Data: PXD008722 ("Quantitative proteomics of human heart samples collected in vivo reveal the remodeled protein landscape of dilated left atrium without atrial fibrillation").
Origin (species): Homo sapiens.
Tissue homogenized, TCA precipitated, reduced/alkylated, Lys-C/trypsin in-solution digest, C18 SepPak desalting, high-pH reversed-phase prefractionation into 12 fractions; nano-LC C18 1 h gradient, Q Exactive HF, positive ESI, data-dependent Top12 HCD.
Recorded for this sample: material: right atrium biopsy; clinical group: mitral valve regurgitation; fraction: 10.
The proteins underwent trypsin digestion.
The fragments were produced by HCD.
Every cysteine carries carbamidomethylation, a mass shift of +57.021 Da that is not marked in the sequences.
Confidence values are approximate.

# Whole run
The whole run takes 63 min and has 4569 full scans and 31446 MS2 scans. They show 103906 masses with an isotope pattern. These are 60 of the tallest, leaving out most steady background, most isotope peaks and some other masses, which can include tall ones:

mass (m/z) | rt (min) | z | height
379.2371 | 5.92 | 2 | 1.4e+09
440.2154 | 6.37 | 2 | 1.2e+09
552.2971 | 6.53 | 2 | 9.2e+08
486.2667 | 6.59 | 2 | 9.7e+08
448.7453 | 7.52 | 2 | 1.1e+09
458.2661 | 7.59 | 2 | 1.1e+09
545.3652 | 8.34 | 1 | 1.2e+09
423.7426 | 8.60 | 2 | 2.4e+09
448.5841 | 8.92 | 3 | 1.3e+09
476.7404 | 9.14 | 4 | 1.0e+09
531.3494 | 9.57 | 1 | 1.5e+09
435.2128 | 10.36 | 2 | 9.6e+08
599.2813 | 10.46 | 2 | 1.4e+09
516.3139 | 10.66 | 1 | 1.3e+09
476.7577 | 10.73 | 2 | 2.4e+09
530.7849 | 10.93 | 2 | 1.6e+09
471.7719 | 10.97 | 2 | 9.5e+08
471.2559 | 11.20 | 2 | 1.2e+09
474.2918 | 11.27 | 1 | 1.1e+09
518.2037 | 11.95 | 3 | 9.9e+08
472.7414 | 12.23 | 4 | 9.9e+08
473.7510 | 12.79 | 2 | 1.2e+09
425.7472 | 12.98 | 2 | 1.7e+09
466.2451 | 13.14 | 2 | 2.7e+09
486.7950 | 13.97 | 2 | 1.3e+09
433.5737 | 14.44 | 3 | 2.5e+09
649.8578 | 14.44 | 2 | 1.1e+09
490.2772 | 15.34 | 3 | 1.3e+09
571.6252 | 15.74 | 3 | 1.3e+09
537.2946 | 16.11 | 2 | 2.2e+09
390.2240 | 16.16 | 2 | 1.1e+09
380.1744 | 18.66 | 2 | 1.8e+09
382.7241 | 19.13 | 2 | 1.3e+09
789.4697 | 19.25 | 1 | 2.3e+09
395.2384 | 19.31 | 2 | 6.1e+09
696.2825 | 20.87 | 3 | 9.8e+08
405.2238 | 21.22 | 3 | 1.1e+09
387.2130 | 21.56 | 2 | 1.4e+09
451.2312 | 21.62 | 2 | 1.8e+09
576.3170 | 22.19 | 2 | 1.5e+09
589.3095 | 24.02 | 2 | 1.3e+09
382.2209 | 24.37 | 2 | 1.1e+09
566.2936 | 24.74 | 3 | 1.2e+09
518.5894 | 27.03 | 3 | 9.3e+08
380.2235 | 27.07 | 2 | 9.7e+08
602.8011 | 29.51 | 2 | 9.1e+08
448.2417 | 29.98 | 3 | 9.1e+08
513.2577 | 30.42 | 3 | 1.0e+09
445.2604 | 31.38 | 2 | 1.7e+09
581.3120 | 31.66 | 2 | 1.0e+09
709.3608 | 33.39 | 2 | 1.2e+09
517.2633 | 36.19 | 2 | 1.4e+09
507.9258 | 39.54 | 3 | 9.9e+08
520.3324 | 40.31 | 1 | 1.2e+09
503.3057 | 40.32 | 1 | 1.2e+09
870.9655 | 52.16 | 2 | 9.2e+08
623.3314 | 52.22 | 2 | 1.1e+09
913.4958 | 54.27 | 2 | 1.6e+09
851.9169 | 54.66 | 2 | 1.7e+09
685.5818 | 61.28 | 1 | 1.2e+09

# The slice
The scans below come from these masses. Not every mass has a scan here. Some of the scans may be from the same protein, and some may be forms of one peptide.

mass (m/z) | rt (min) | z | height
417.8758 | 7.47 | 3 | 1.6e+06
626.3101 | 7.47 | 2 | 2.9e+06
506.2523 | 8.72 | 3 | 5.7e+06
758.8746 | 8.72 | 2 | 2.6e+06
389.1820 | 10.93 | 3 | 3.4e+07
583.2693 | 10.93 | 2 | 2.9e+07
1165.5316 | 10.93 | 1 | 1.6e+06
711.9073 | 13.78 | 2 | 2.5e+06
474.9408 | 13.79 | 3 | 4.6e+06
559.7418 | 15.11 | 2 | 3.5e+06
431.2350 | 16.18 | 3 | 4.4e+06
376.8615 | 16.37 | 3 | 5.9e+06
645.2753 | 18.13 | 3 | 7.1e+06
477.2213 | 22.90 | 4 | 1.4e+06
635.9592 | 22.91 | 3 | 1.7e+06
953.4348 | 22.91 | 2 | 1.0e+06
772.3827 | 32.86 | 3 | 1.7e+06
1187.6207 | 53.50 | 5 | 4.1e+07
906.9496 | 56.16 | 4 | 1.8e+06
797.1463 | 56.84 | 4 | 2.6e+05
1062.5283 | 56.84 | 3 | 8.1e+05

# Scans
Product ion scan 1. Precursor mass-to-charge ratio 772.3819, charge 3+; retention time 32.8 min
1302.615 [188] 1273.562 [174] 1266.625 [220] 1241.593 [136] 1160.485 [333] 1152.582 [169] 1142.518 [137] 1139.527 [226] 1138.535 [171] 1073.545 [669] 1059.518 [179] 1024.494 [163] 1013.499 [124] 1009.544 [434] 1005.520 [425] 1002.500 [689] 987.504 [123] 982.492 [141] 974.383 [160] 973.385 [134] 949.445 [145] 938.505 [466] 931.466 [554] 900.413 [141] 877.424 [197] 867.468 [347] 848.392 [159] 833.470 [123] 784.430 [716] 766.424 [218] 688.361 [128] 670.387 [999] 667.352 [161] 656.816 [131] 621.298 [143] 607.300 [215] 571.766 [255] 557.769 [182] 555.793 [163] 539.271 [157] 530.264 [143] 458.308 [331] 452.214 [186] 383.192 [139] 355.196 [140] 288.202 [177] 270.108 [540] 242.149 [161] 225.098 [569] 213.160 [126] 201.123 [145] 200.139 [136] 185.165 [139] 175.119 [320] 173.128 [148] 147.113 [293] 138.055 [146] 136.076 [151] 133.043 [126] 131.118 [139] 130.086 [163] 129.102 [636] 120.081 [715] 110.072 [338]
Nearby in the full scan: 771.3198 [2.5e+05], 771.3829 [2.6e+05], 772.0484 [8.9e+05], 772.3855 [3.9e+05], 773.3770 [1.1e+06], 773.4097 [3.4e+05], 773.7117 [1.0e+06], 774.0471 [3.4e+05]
Fragment assignments: imm H at 110.07; imm C(cam) at 133.04; internal VT-CO at 173.13; y1 at 175.12; internal LV-CO at 185.17; internal VT at 201.12; internal LV at 213.16; b2 at 225.10; internal VAA at 242.15; y2 at 288.20; internal PDAV at 383.19; y4 at 458.31; b10 2+ at 571.77; b11 2+ at 621.30; b12 2+ at 656.82; b6 at 667.35; y6 at 670.39; b7 at 766.42; y7 at 784.43; b8 at 867.47; y8 at 931.47; y9-CH4SO at 938.51; b9 at 982.49; y9 at 1002.50; y10-CH4SO at 1009.54; y10 at 1073.55; b10 at 1142.52; b11 at 1241.59
Proposed sequence: SHSNKLVTDCVAAM[+15.9949]NPDAVLR isolated at M+1
Estimated probability: 99%

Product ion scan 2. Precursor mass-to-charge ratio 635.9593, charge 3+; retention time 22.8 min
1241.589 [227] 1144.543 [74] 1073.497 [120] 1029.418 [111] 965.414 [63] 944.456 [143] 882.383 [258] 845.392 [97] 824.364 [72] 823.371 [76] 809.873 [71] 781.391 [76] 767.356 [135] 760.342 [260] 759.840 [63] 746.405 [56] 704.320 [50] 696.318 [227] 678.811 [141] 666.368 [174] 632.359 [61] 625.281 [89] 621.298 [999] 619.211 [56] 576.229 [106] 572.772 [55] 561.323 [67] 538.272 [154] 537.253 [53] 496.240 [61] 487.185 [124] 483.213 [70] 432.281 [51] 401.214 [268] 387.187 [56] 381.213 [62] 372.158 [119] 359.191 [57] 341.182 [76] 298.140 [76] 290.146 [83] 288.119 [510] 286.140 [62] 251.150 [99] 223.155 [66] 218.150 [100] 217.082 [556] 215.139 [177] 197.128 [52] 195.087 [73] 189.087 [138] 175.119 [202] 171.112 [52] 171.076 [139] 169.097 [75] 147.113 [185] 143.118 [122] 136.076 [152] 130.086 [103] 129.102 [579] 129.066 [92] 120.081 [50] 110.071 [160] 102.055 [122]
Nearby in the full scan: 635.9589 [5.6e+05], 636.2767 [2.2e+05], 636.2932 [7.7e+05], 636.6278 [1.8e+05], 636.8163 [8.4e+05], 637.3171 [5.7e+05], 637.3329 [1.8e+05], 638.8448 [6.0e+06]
Fragment assignments: imm E at 102.06; imm H at 110.07; imm Y at 136.08; internal AV-CO at 143.12; internal PA at 169.10; internal AV at 171.11; y1 at 175.12; a2 at 189.09; b2 at 217.08; internal DAV at 286.14; b3 at 288.12; internal PAE at 298.14; a4 at 359.19; b4 at 387.19; y3 at 401.21; y8 2+ at 537.25; y4 at 538.27; y9 2+ at 572.77; internal PAEYD at 576.23; y10 2+ at 621.30; y5 at 666.37; y11 2+ at 678.81; internal PAEYDK at 704.32; y12 2+ at 760.34; y6 at 781.39; y13 2+ at 809.87; y14 2+ at 845.39; y7 at 944.46; y8 at 1073.50; y9 at 1144.54; y10 at 1241.59
Proposed sequence: TDAVYDPAEYDKHPER
Estimated probability: 99%

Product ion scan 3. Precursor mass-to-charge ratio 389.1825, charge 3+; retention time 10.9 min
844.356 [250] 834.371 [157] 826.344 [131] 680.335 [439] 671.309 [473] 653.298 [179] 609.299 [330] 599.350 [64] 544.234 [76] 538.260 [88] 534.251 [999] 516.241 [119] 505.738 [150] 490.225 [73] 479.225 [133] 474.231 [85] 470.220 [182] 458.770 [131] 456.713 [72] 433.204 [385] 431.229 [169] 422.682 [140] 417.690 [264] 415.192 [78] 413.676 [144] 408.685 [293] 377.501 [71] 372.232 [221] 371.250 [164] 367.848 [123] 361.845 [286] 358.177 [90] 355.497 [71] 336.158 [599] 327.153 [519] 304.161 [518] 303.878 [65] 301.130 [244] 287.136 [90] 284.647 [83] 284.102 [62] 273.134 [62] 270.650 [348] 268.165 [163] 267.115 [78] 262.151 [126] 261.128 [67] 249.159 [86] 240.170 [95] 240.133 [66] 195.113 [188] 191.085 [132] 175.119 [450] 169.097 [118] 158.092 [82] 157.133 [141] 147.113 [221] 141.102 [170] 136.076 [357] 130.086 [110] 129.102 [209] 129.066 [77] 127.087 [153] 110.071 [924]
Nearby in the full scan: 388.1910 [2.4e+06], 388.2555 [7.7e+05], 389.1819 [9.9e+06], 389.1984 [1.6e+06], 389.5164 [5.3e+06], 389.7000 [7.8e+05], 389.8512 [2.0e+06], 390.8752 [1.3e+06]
Fragment assignments: imm H at 110.07; imm Y at 136.08; y1-NH3 at 158.09; y1 at 175.12; a2 at 191.09; b3-CH4SO at 268.17; internal YH-CO at 273.13; y2-NH3 at 287.14; internal YH at 301.13; y2 at 304.16; y5-H2O 2+ at 327.15; y5 2+ at 336.16; parent-CH4SO 3+ at 367.85; y6-H2O 2+ at 408.69; y3-H2O at 415.19; y6 2+ at 417.69; b7-H2O 2+ at 422.68; b4-CH4SO at 431.23; y3 at 433.20; y7 2+ at 474.23; y4-H2O at 516.24; y4 at 534.25; y5-H2O at 653.30; y5 at 671.31; y6 at 834.37; b7-H2O at 844.36
Proposed sequence: M[+15.9949]ALYHTEER
Estimated probability: 99%

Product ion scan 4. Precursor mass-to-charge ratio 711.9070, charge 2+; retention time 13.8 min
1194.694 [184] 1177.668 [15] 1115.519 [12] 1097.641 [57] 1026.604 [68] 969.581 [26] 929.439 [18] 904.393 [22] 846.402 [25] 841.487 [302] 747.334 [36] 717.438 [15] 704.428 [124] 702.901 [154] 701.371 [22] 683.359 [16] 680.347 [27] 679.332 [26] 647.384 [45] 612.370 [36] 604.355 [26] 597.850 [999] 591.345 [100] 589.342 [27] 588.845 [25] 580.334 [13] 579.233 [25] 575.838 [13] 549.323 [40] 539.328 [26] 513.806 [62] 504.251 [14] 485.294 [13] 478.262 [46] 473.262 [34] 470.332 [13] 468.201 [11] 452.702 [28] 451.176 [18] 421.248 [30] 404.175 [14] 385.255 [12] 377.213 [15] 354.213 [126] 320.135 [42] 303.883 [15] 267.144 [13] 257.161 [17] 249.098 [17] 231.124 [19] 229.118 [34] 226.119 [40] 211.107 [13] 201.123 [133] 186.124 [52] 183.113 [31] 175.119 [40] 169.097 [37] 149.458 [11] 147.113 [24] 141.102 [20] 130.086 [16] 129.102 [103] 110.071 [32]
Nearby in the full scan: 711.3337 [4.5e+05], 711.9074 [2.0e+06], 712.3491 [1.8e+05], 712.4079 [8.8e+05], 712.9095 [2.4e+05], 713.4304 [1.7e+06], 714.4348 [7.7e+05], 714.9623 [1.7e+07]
Fragment assignments: imm H at 110.07; internal PA-CO at 141.10; internal PA at 169.10; y1 at 175.12; internal GK at 186.12; a2 at 201.12; b2-H2O at 211.11; internal PAG at 226.12; b2 at 229.12; internal AGK at 257.16; internal PAGK at 354.21; y3 at 377.21; y7 2+ at 421.25; y4 at 478.26; y8 2+ at 485.29; y9 2+ at 513.81; y10 2+ at 549.32; y11-H2O 2+ at 588.85; y11-NH3 2+ at 589.34; y5 at 591.35; y11 2+ at 597.85; internal PAGKHI at 604.36; y12 2+ at 647.38; b7-H2O at 701.37; parent-H2O 2+ at 702.90; y6 at 704.43; y7 at 841.49; y8 at 969.58; y9 at 1026.60; y10 at 1097.64; y11-NH3 at 1177.67; y11 at 1194.69
Proposed sequence: EVPAGKHIITTTR
Estimated probability: 99%

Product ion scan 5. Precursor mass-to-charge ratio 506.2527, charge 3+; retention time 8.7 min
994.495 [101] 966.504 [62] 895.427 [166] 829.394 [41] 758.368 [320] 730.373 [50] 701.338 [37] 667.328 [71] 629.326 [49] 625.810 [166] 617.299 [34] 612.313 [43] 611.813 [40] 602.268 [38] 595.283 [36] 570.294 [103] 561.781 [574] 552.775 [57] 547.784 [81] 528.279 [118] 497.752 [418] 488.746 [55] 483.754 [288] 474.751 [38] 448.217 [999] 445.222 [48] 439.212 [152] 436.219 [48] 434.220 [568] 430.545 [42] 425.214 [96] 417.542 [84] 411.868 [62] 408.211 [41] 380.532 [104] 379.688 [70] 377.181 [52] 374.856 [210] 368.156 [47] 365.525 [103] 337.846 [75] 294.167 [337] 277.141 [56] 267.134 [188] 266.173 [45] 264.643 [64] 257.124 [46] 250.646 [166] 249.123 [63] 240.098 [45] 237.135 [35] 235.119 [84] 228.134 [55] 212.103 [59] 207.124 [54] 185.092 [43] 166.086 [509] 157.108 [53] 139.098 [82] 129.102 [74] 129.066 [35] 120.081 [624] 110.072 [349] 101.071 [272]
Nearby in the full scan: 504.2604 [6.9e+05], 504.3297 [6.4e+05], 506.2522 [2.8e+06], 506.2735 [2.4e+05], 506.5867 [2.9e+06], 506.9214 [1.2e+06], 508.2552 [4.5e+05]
Fragment assignments: imm Q at 101.07; imm H at 110.07; imm F at 120.08; y1 at 166.09; internal HP-CO at 207.12; internal VQ at 228.13; internal HP at 235.12; internal HV at 237.14; y2-H2O at 249.12; internal QQ at 257.12; b4 2+ at 264.64; a2 at 266.17; y2 at 267.13; b2-NH3 at 277.14; b2 at 294.17; internal HTE at 368.16; y3-H2O at 377.18; b6 2+ at 379.69; b7-H2O 2+ at 439.21; b7 2+ at 448.22; b8-H2O 2+ at 488.75; b8 2+ at 497.75; b4 at 528.28; b9-H2O 2+ at 552.78; b9 2+ at 561.78; internal PHTEH at 602.27; b10-NH3 2+ at 617.30; b10 2+ at 625.81; b5 at 629.33; b11-H2O 2+ at 667.33; internal PHTEHV at 701.34; a6 at 730.37; b6 at 758.37; b7 at 895.43; a8 at 966.50; b8 at 994.50
Proposed sequence: RHPHTEHVQQTF
Estimated probability: 99%

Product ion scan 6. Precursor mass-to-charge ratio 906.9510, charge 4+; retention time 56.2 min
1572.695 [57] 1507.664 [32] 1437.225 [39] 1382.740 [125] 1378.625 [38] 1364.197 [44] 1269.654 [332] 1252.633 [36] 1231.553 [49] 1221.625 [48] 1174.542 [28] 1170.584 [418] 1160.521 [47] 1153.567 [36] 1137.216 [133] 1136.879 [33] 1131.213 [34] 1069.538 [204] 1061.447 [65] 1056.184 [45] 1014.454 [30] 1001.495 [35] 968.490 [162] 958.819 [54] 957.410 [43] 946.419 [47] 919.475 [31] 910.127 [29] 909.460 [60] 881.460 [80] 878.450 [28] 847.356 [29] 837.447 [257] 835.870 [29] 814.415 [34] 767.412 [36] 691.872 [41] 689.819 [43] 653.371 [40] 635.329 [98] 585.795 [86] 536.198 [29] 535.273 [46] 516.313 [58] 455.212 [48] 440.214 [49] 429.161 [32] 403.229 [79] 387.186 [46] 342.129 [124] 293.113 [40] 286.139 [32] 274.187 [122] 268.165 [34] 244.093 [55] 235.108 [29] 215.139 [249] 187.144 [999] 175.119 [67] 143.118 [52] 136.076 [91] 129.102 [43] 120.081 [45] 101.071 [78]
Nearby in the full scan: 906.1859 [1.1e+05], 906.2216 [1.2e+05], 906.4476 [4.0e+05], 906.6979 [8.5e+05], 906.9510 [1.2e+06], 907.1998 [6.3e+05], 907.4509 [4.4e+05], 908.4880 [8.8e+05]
Fragment assignments: imm F at 120.08; imm Y at 136.08; y1 at 175.12; a2 at 187.14; b2 at 215.14; internal AY at 235.11; internal GDA at 244.09; y2 at 274.19; internal LGD at 286.14; internal YE at 293.11; internal PED at 342.13; b4 at 387.19; y3 at 403.23; internal SPED at 429.16; b5-H2O at 440.21; internal PEDI at 455.21; y4 at 516.31; y9 2+ at 535.27; y10 2+ at 585.80; y11 2+ at 635.33; y5 at 653.37; y12 2+ at 691.87; y6 at 767.41; y21 3+ at 814.42; y7 at 881.46; y24 3+ at 909.46; y8 at 968.49; y26 3+ at 1001.50; y9 at 1069.54; y30 3+ at 1136.88; y30 3+ isotope at 1137.22; y10-NH3 at 1153.57; y10 at 1170.58; y11-NH3 at 1252.63; y11 at 1269.65; y12 at 1382.74; y25 2+ at 1437.23
Proposed sequence: TLGDAYEFAVDVRDFSPEDIIVTTSNNHIEVR isolated at M+2
Estimated probability: 99%

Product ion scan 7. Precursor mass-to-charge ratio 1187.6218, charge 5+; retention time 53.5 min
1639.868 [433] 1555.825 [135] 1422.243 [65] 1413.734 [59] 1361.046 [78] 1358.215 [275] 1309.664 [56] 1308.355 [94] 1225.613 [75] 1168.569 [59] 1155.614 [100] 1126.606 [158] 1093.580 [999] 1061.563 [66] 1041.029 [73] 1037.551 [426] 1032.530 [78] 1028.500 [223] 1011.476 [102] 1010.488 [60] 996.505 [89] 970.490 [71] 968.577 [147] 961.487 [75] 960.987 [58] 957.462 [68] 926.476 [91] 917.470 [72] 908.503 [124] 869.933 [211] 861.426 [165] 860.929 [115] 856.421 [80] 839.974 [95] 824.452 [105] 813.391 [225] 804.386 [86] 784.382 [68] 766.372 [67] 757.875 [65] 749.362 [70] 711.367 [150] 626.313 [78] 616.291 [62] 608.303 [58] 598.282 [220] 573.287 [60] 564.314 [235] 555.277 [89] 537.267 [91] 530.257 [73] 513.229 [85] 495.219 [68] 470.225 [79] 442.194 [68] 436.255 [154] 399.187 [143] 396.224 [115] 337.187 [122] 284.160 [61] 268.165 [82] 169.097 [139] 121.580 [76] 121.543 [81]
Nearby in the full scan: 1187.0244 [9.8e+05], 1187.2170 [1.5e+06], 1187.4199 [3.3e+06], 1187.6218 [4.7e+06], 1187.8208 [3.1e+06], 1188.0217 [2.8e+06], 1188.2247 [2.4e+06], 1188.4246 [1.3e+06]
Fragment assignments: none
Proposed sequence: no confident match

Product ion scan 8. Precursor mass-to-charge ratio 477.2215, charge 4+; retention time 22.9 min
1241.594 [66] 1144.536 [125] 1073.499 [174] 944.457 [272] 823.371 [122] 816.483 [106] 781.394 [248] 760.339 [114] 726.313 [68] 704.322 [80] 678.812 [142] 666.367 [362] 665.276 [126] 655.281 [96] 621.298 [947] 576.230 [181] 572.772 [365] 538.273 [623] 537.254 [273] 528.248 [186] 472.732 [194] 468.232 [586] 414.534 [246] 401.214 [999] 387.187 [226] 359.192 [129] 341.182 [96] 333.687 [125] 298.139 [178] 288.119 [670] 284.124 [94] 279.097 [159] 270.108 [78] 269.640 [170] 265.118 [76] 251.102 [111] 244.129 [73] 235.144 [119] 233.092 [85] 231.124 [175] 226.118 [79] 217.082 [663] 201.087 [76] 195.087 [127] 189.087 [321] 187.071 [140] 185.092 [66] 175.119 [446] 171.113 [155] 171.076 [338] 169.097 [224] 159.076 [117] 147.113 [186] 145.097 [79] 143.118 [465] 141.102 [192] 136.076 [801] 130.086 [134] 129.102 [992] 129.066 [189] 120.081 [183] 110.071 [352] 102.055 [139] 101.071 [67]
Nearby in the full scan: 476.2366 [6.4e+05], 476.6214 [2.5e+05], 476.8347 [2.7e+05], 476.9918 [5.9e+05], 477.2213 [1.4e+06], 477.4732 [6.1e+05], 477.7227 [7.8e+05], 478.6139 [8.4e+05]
The same neutral mass as scan 2, at another charge and at about the same time. Recurring here: scan 2's y8, y8 2+, y9, y9 2+, y10, y10 2+, y11 2+ and y12 2+.
Fragment assignments: imm E at 102.06; imm H at 110.07; imm Y at 136.08; internal PA-CO at 141.10; internal AV-CO at 143.12; internal DA-CO at 159.08; internal PA at 169.10; internal AV at 171.11; y1 at 175.12; internal DA at 187.07; a2 at 189.09; internal AE at 201.09; b2 at 217.08; internal DK at 244.13; internal YD-CO at 251.10; y4 2+ at 269.64; b3-H2O at 270.11; internal YD at 279.10; internal DPA at 284.12; b3 at 288.12; internal PAE at 298.14; y5 2+ at 333.69; a4 at 359.19; b4 at 387.19; y3 at 401.21; y10 3+ at 414.53; y7 2+ at 472.73; y8-H2O 2+ at 528.25; y8 2+ at 537.25; y4 at 538.27; y9 2+ at 572.77; internal PAEYD at 576.23; y10 2+ at 621.30; b6 at 665.28; y5 at 666.37; y11 2+ at 678.81; internal PAEYDK at 704.32; y12 2+ at 760.34; y6 at 781.39; y7 at 944.46; y8 at 1073.50; y9 at 1144.54; y10 at 1241.59
Proposed sequence: TDAVYDPAEYDKHPER
Estimated probability: 99%

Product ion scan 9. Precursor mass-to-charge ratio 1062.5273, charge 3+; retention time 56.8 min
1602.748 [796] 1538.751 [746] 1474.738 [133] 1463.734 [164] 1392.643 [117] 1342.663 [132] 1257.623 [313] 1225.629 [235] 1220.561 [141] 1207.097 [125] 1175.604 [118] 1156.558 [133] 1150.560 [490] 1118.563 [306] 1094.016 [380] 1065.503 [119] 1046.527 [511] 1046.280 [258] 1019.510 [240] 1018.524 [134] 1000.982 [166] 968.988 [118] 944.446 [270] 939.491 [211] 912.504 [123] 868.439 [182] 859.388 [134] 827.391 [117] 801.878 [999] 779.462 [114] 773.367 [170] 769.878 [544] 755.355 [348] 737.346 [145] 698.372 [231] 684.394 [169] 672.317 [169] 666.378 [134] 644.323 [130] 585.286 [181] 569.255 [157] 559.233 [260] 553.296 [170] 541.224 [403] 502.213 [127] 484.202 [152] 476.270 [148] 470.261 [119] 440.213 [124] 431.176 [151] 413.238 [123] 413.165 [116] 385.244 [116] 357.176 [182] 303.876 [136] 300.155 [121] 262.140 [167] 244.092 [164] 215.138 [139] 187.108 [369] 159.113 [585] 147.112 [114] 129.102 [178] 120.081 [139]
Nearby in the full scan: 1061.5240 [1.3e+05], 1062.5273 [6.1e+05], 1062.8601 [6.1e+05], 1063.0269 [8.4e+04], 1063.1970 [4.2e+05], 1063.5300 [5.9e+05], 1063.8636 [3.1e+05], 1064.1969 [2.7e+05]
Fragment assignments: y1-H2O at 129.10; y1 at 147.11; a2 at 159.11; b2 at 187.11; internal IT at 215.14; internal DAG at 244.09; y2 at 262.14; internal IGE at 300.16; internal DAGI at 357.18; internal GITI at 385.24; b4-H2O at 413.17; internal IIGE at 413.24; b4 at 431.18; y4 at 476.27; b5-H2O at 484.20; b5 at 502.21; b6-H2O at 541.22; b6 at 559.23; a7 at 644.32; b7 at 672.32; b8-H2O at 755.36; y14-CH4SO 2+ at 769.88; b8 at 773.37; y14 2+ at 801.88; y15-CH4SO 2+ at 827.39; y15 2+ at 859.39; b9-H2O at 868.44; y17 2+ at 944.45; y18-CH4SO 2+ at 968.99; y18 2+ at 1000.98; y9-CH4SO at 1019.51; y19 2+ at 1065.50; y20 2+ at 1094.02; y21-CH4SO 2+ at 1118.56; y21 2+ at 1150.56; y10-CH4SO at 1156.56; y22 2+ at 1207.10; y10 at 1220.56; y23-CH4SO 2+ at 1225.63; y23 2+ at 1257.62; y25 2+ at 1342.66; y14-CH4SO at 1538.75; y14 at 1602.75
Proposed sequence: SVEDAGITIIGELGLDPGLDHM[+15.9949]LAM[+15.9949]ETIDK
Estimated probability: 99%

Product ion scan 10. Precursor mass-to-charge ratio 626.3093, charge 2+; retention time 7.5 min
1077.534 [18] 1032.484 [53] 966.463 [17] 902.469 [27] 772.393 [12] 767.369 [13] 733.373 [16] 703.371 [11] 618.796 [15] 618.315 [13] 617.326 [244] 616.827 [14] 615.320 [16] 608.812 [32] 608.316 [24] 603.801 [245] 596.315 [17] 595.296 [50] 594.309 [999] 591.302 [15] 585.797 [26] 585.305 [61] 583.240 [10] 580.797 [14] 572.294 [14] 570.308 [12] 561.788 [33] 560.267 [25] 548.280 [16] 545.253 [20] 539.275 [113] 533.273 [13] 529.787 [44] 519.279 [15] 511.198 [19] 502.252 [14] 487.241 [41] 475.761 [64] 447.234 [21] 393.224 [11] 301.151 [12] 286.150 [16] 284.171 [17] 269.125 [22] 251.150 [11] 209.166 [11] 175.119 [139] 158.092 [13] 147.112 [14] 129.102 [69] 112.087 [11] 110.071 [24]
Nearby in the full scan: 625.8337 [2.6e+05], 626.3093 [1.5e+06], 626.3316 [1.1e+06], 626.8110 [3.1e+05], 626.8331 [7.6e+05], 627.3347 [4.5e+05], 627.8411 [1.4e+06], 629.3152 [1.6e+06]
Fragment assignments: imm R-NH3 at 112.09; y1-NH3 at 158.09; y1 at 175.12; b2-NH3 at 269.13; b2 at 286.15; y10-CH4SO 2+ at 529.79; y10 2+ at 561.79; parent-CH4SO 2+ at 594.31; y7-CH4SO at 703.37; y7 at 767.37; b7 at 772.39; y9-CH4SO at 902.47; y9 at 966.46
Proposed sequence: ERAQSLSM[+15.9949]GTR
Estimated probability: 90%

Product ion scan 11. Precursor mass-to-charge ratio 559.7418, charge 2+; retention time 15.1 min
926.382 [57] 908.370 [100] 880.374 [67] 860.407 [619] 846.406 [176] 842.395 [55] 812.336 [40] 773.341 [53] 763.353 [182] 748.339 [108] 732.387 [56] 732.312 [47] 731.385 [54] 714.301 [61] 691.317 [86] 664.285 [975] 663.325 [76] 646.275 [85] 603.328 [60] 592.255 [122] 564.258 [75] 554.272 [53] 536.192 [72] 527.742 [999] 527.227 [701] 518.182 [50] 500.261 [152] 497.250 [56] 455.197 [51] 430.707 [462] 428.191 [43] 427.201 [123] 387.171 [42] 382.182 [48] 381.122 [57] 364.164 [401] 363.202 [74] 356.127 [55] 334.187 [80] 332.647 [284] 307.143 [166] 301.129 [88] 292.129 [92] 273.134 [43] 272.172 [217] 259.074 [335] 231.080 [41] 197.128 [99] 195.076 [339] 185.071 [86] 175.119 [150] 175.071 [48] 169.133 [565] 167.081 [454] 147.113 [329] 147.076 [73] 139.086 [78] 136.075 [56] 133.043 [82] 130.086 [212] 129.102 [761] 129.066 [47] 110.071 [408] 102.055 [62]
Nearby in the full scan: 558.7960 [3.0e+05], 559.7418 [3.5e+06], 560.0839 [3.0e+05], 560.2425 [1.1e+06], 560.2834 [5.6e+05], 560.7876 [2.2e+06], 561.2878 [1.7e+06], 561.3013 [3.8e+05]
Fragment assignments: imm H at 110.07; y1-H2O at 129.10; y1-NH3 at 130.09; imm C(cam) at 133.04; imm Y at 136.08; y1 at 147.11; internal PV-CO at 169.13; b2-CH4SO at 195.08; internal PV at 197.13; a2 at 231.08; b2 at 259.07; internal HY-CO at 273.13; b3-CH4SO at 292.13; internal HY at 301.13; y2 at 307.14; y5 2+ at 332.65; internal PVH at 334.19; b3 at 356.13; y3 at 364.16; internal YGC at 381.12; y6 2+ at 382.18; a4 at 427.20; y7 2+ at 430.71; b4 at 455.20; internal PVHY at 497.25; internal HYGC at 518.18; y4 at 527.23; parent-CH4SO 2+ at 527.74; internal PVHYG at 554.27; a5 at 564.26; b5 at 592.26; y5 at 664.29; b6-CH4SO at 691.32; internal PVHYGC at 714.30; b7-CH4SO at 748.34; y6 at 763.35; b7 at 812.34; y7 at 860.41; b8-CH4SO at 908.37
Proposed sequence: [-17.0265]-QM[+15.9949]PVHYGCK
Estimated probability: 99%

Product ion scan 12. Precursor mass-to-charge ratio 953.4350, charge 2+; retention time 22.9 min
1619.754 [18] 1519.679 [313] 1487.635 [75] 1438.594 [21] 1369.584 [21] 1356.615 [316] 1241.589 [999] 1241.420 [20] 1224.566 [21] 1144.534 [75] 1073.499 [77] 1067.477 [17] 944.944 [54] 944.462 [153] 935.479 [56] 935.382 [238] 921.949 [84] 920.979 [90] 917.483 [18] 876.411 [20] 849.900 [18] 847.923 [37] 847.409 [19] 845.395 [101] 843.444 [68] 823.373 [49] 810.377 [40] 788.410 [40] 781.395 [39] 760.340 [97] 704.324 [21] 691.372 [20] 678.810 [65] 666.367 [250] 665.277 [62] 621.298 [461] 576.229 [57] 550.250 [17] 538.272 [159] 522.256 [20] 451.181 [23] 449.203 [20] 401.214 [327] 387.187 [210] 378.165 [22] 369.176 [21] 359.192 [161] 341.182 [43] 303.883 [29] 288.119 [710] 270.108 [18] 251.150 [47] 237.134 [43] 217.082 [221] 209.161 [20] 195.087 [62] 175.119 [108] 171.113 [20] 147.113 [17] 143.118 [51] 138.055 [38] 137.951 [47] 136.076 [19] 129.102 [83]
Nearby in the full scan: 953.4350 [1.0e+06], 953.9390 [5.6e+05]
Same neutral mass as scan 2, in a different charge state and at about the same time. Recurring here: scan 2's y7, y8, y9, y10, y10 2+, y11 2+, y12 2+ and y14 2+.
Fragment assignments: imm Y at 136.08; internal AV-CO at 143.12; internal AV at 171.11; y1 at 175.12; b2 at 217.08; b3-H2O at 270.11; b3 at 288.12; a4 at 359.19; b4-H2O at 369.18; internal VYD at 378.17; b4 at 387.19; y3 at 401.21; internal DAVY at 449.20; a5 at 522.26; y4 at 538.27; b5 at 550.25; internal PAEYD at 576.23; y10 2+ at 621.30; b6 at 665.28; y5 at 666.37; y11 2+ at 678.81; internal PAEYDK at 704.32; y12 2+ at 760.34; y6 at 781.40; y14 2+ at 845.40; y7 at 944.46; y8 at 1073.50; y9 at 1144.53; y10-NH3 at 1224.57; y10 at 1241.59; y11 at 1356.62; b13-H2O at 1487.64; y12 at 1519.68
Proposed sequence: TDAVYDPAEYDKHPER
Estimated probability: 99%

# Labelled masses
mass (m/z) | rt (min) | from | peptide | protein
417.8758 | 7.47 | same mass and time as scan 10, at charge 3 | ERAQSLSM[+15.9949]GTR | AASS
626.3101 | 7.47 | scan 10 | ERAQSLSM[+15.9949]GTR | AASS
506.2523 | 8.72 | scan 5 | RHPHTEHVQQTF | HSPB7
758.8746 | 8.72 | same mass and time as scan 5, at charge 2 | RHPHTEHVQQTF | HSPB7
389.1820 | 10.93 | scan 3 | M[+15.9949]ALYHTEER | PPA2
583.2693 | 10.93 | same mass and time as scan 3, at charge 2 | M[+15.9949]ALYHTEER | PPA2
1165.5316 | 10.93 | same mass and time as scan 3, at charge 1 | M[+15.9949]ALYHTEER | PPA2
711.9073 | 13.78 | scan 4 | EVPAGKHIITTTR | BPNT1
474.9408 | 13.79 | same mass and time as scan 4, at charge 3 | EVPAGKHIITTTR | BPNT1
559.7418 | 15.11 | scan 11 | [-17.0265]-QM[+15.9949]PVHYGCK | BCKDHA
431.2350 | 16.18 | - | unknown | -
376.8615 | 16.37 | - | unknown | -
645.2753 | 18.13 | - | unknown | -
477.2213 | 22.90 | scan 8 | TDAVYDPAEYDKHPER | AASS
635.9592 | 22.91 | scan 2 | TDAVYDPAEYDKHPER | AASS
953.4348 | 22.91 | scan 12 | TDAVYDPAEYDKHPER | AASS
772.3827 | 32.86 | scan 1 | SHSNKLVTDCVAAM[+15.9949]NPDAVLR isolated at M+1 | BPNT1
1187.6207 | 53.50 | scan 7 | unknown | -
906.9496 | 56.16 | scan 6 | TLGDAYEFAVDVRDFSPEDIIVTTSNNHIEVR isolated at M+2 | HSPB7
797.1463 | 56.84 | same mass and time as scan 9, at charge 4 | SVEDAGITIIGELGLDPGLDHM[+15.9949]LAM[+15.9949]ETIDK | AASS
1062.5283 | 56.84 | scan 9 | SVEDAGITIIGELGLDPGLDHM[+15.9949]LAM[+15.9949]ETIDK | AASS

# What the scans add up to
- Scans 1 and 4: 2 peptides of 3'(2'),5'-bisphosphate nucleotidase 1 (BPNT1, O95861). These scans cover residues 184-217 of its 308 residues.
- Scans 2, 8, 9, 10 and 12: 3 peptides of Alpha-aminoadipic semialdehyde synthase, mitochondrial (AASS, Q9UDR5). These scans cover residues 275-290, 470-480 and 589-618 of its 926 residues.
- Scans 5 and 6: 2 peptides of Heat shock protein beta-7 (HSPB7, Q9UBY9). These scans cover residues 77-108 and 153-164 of its 170 residues.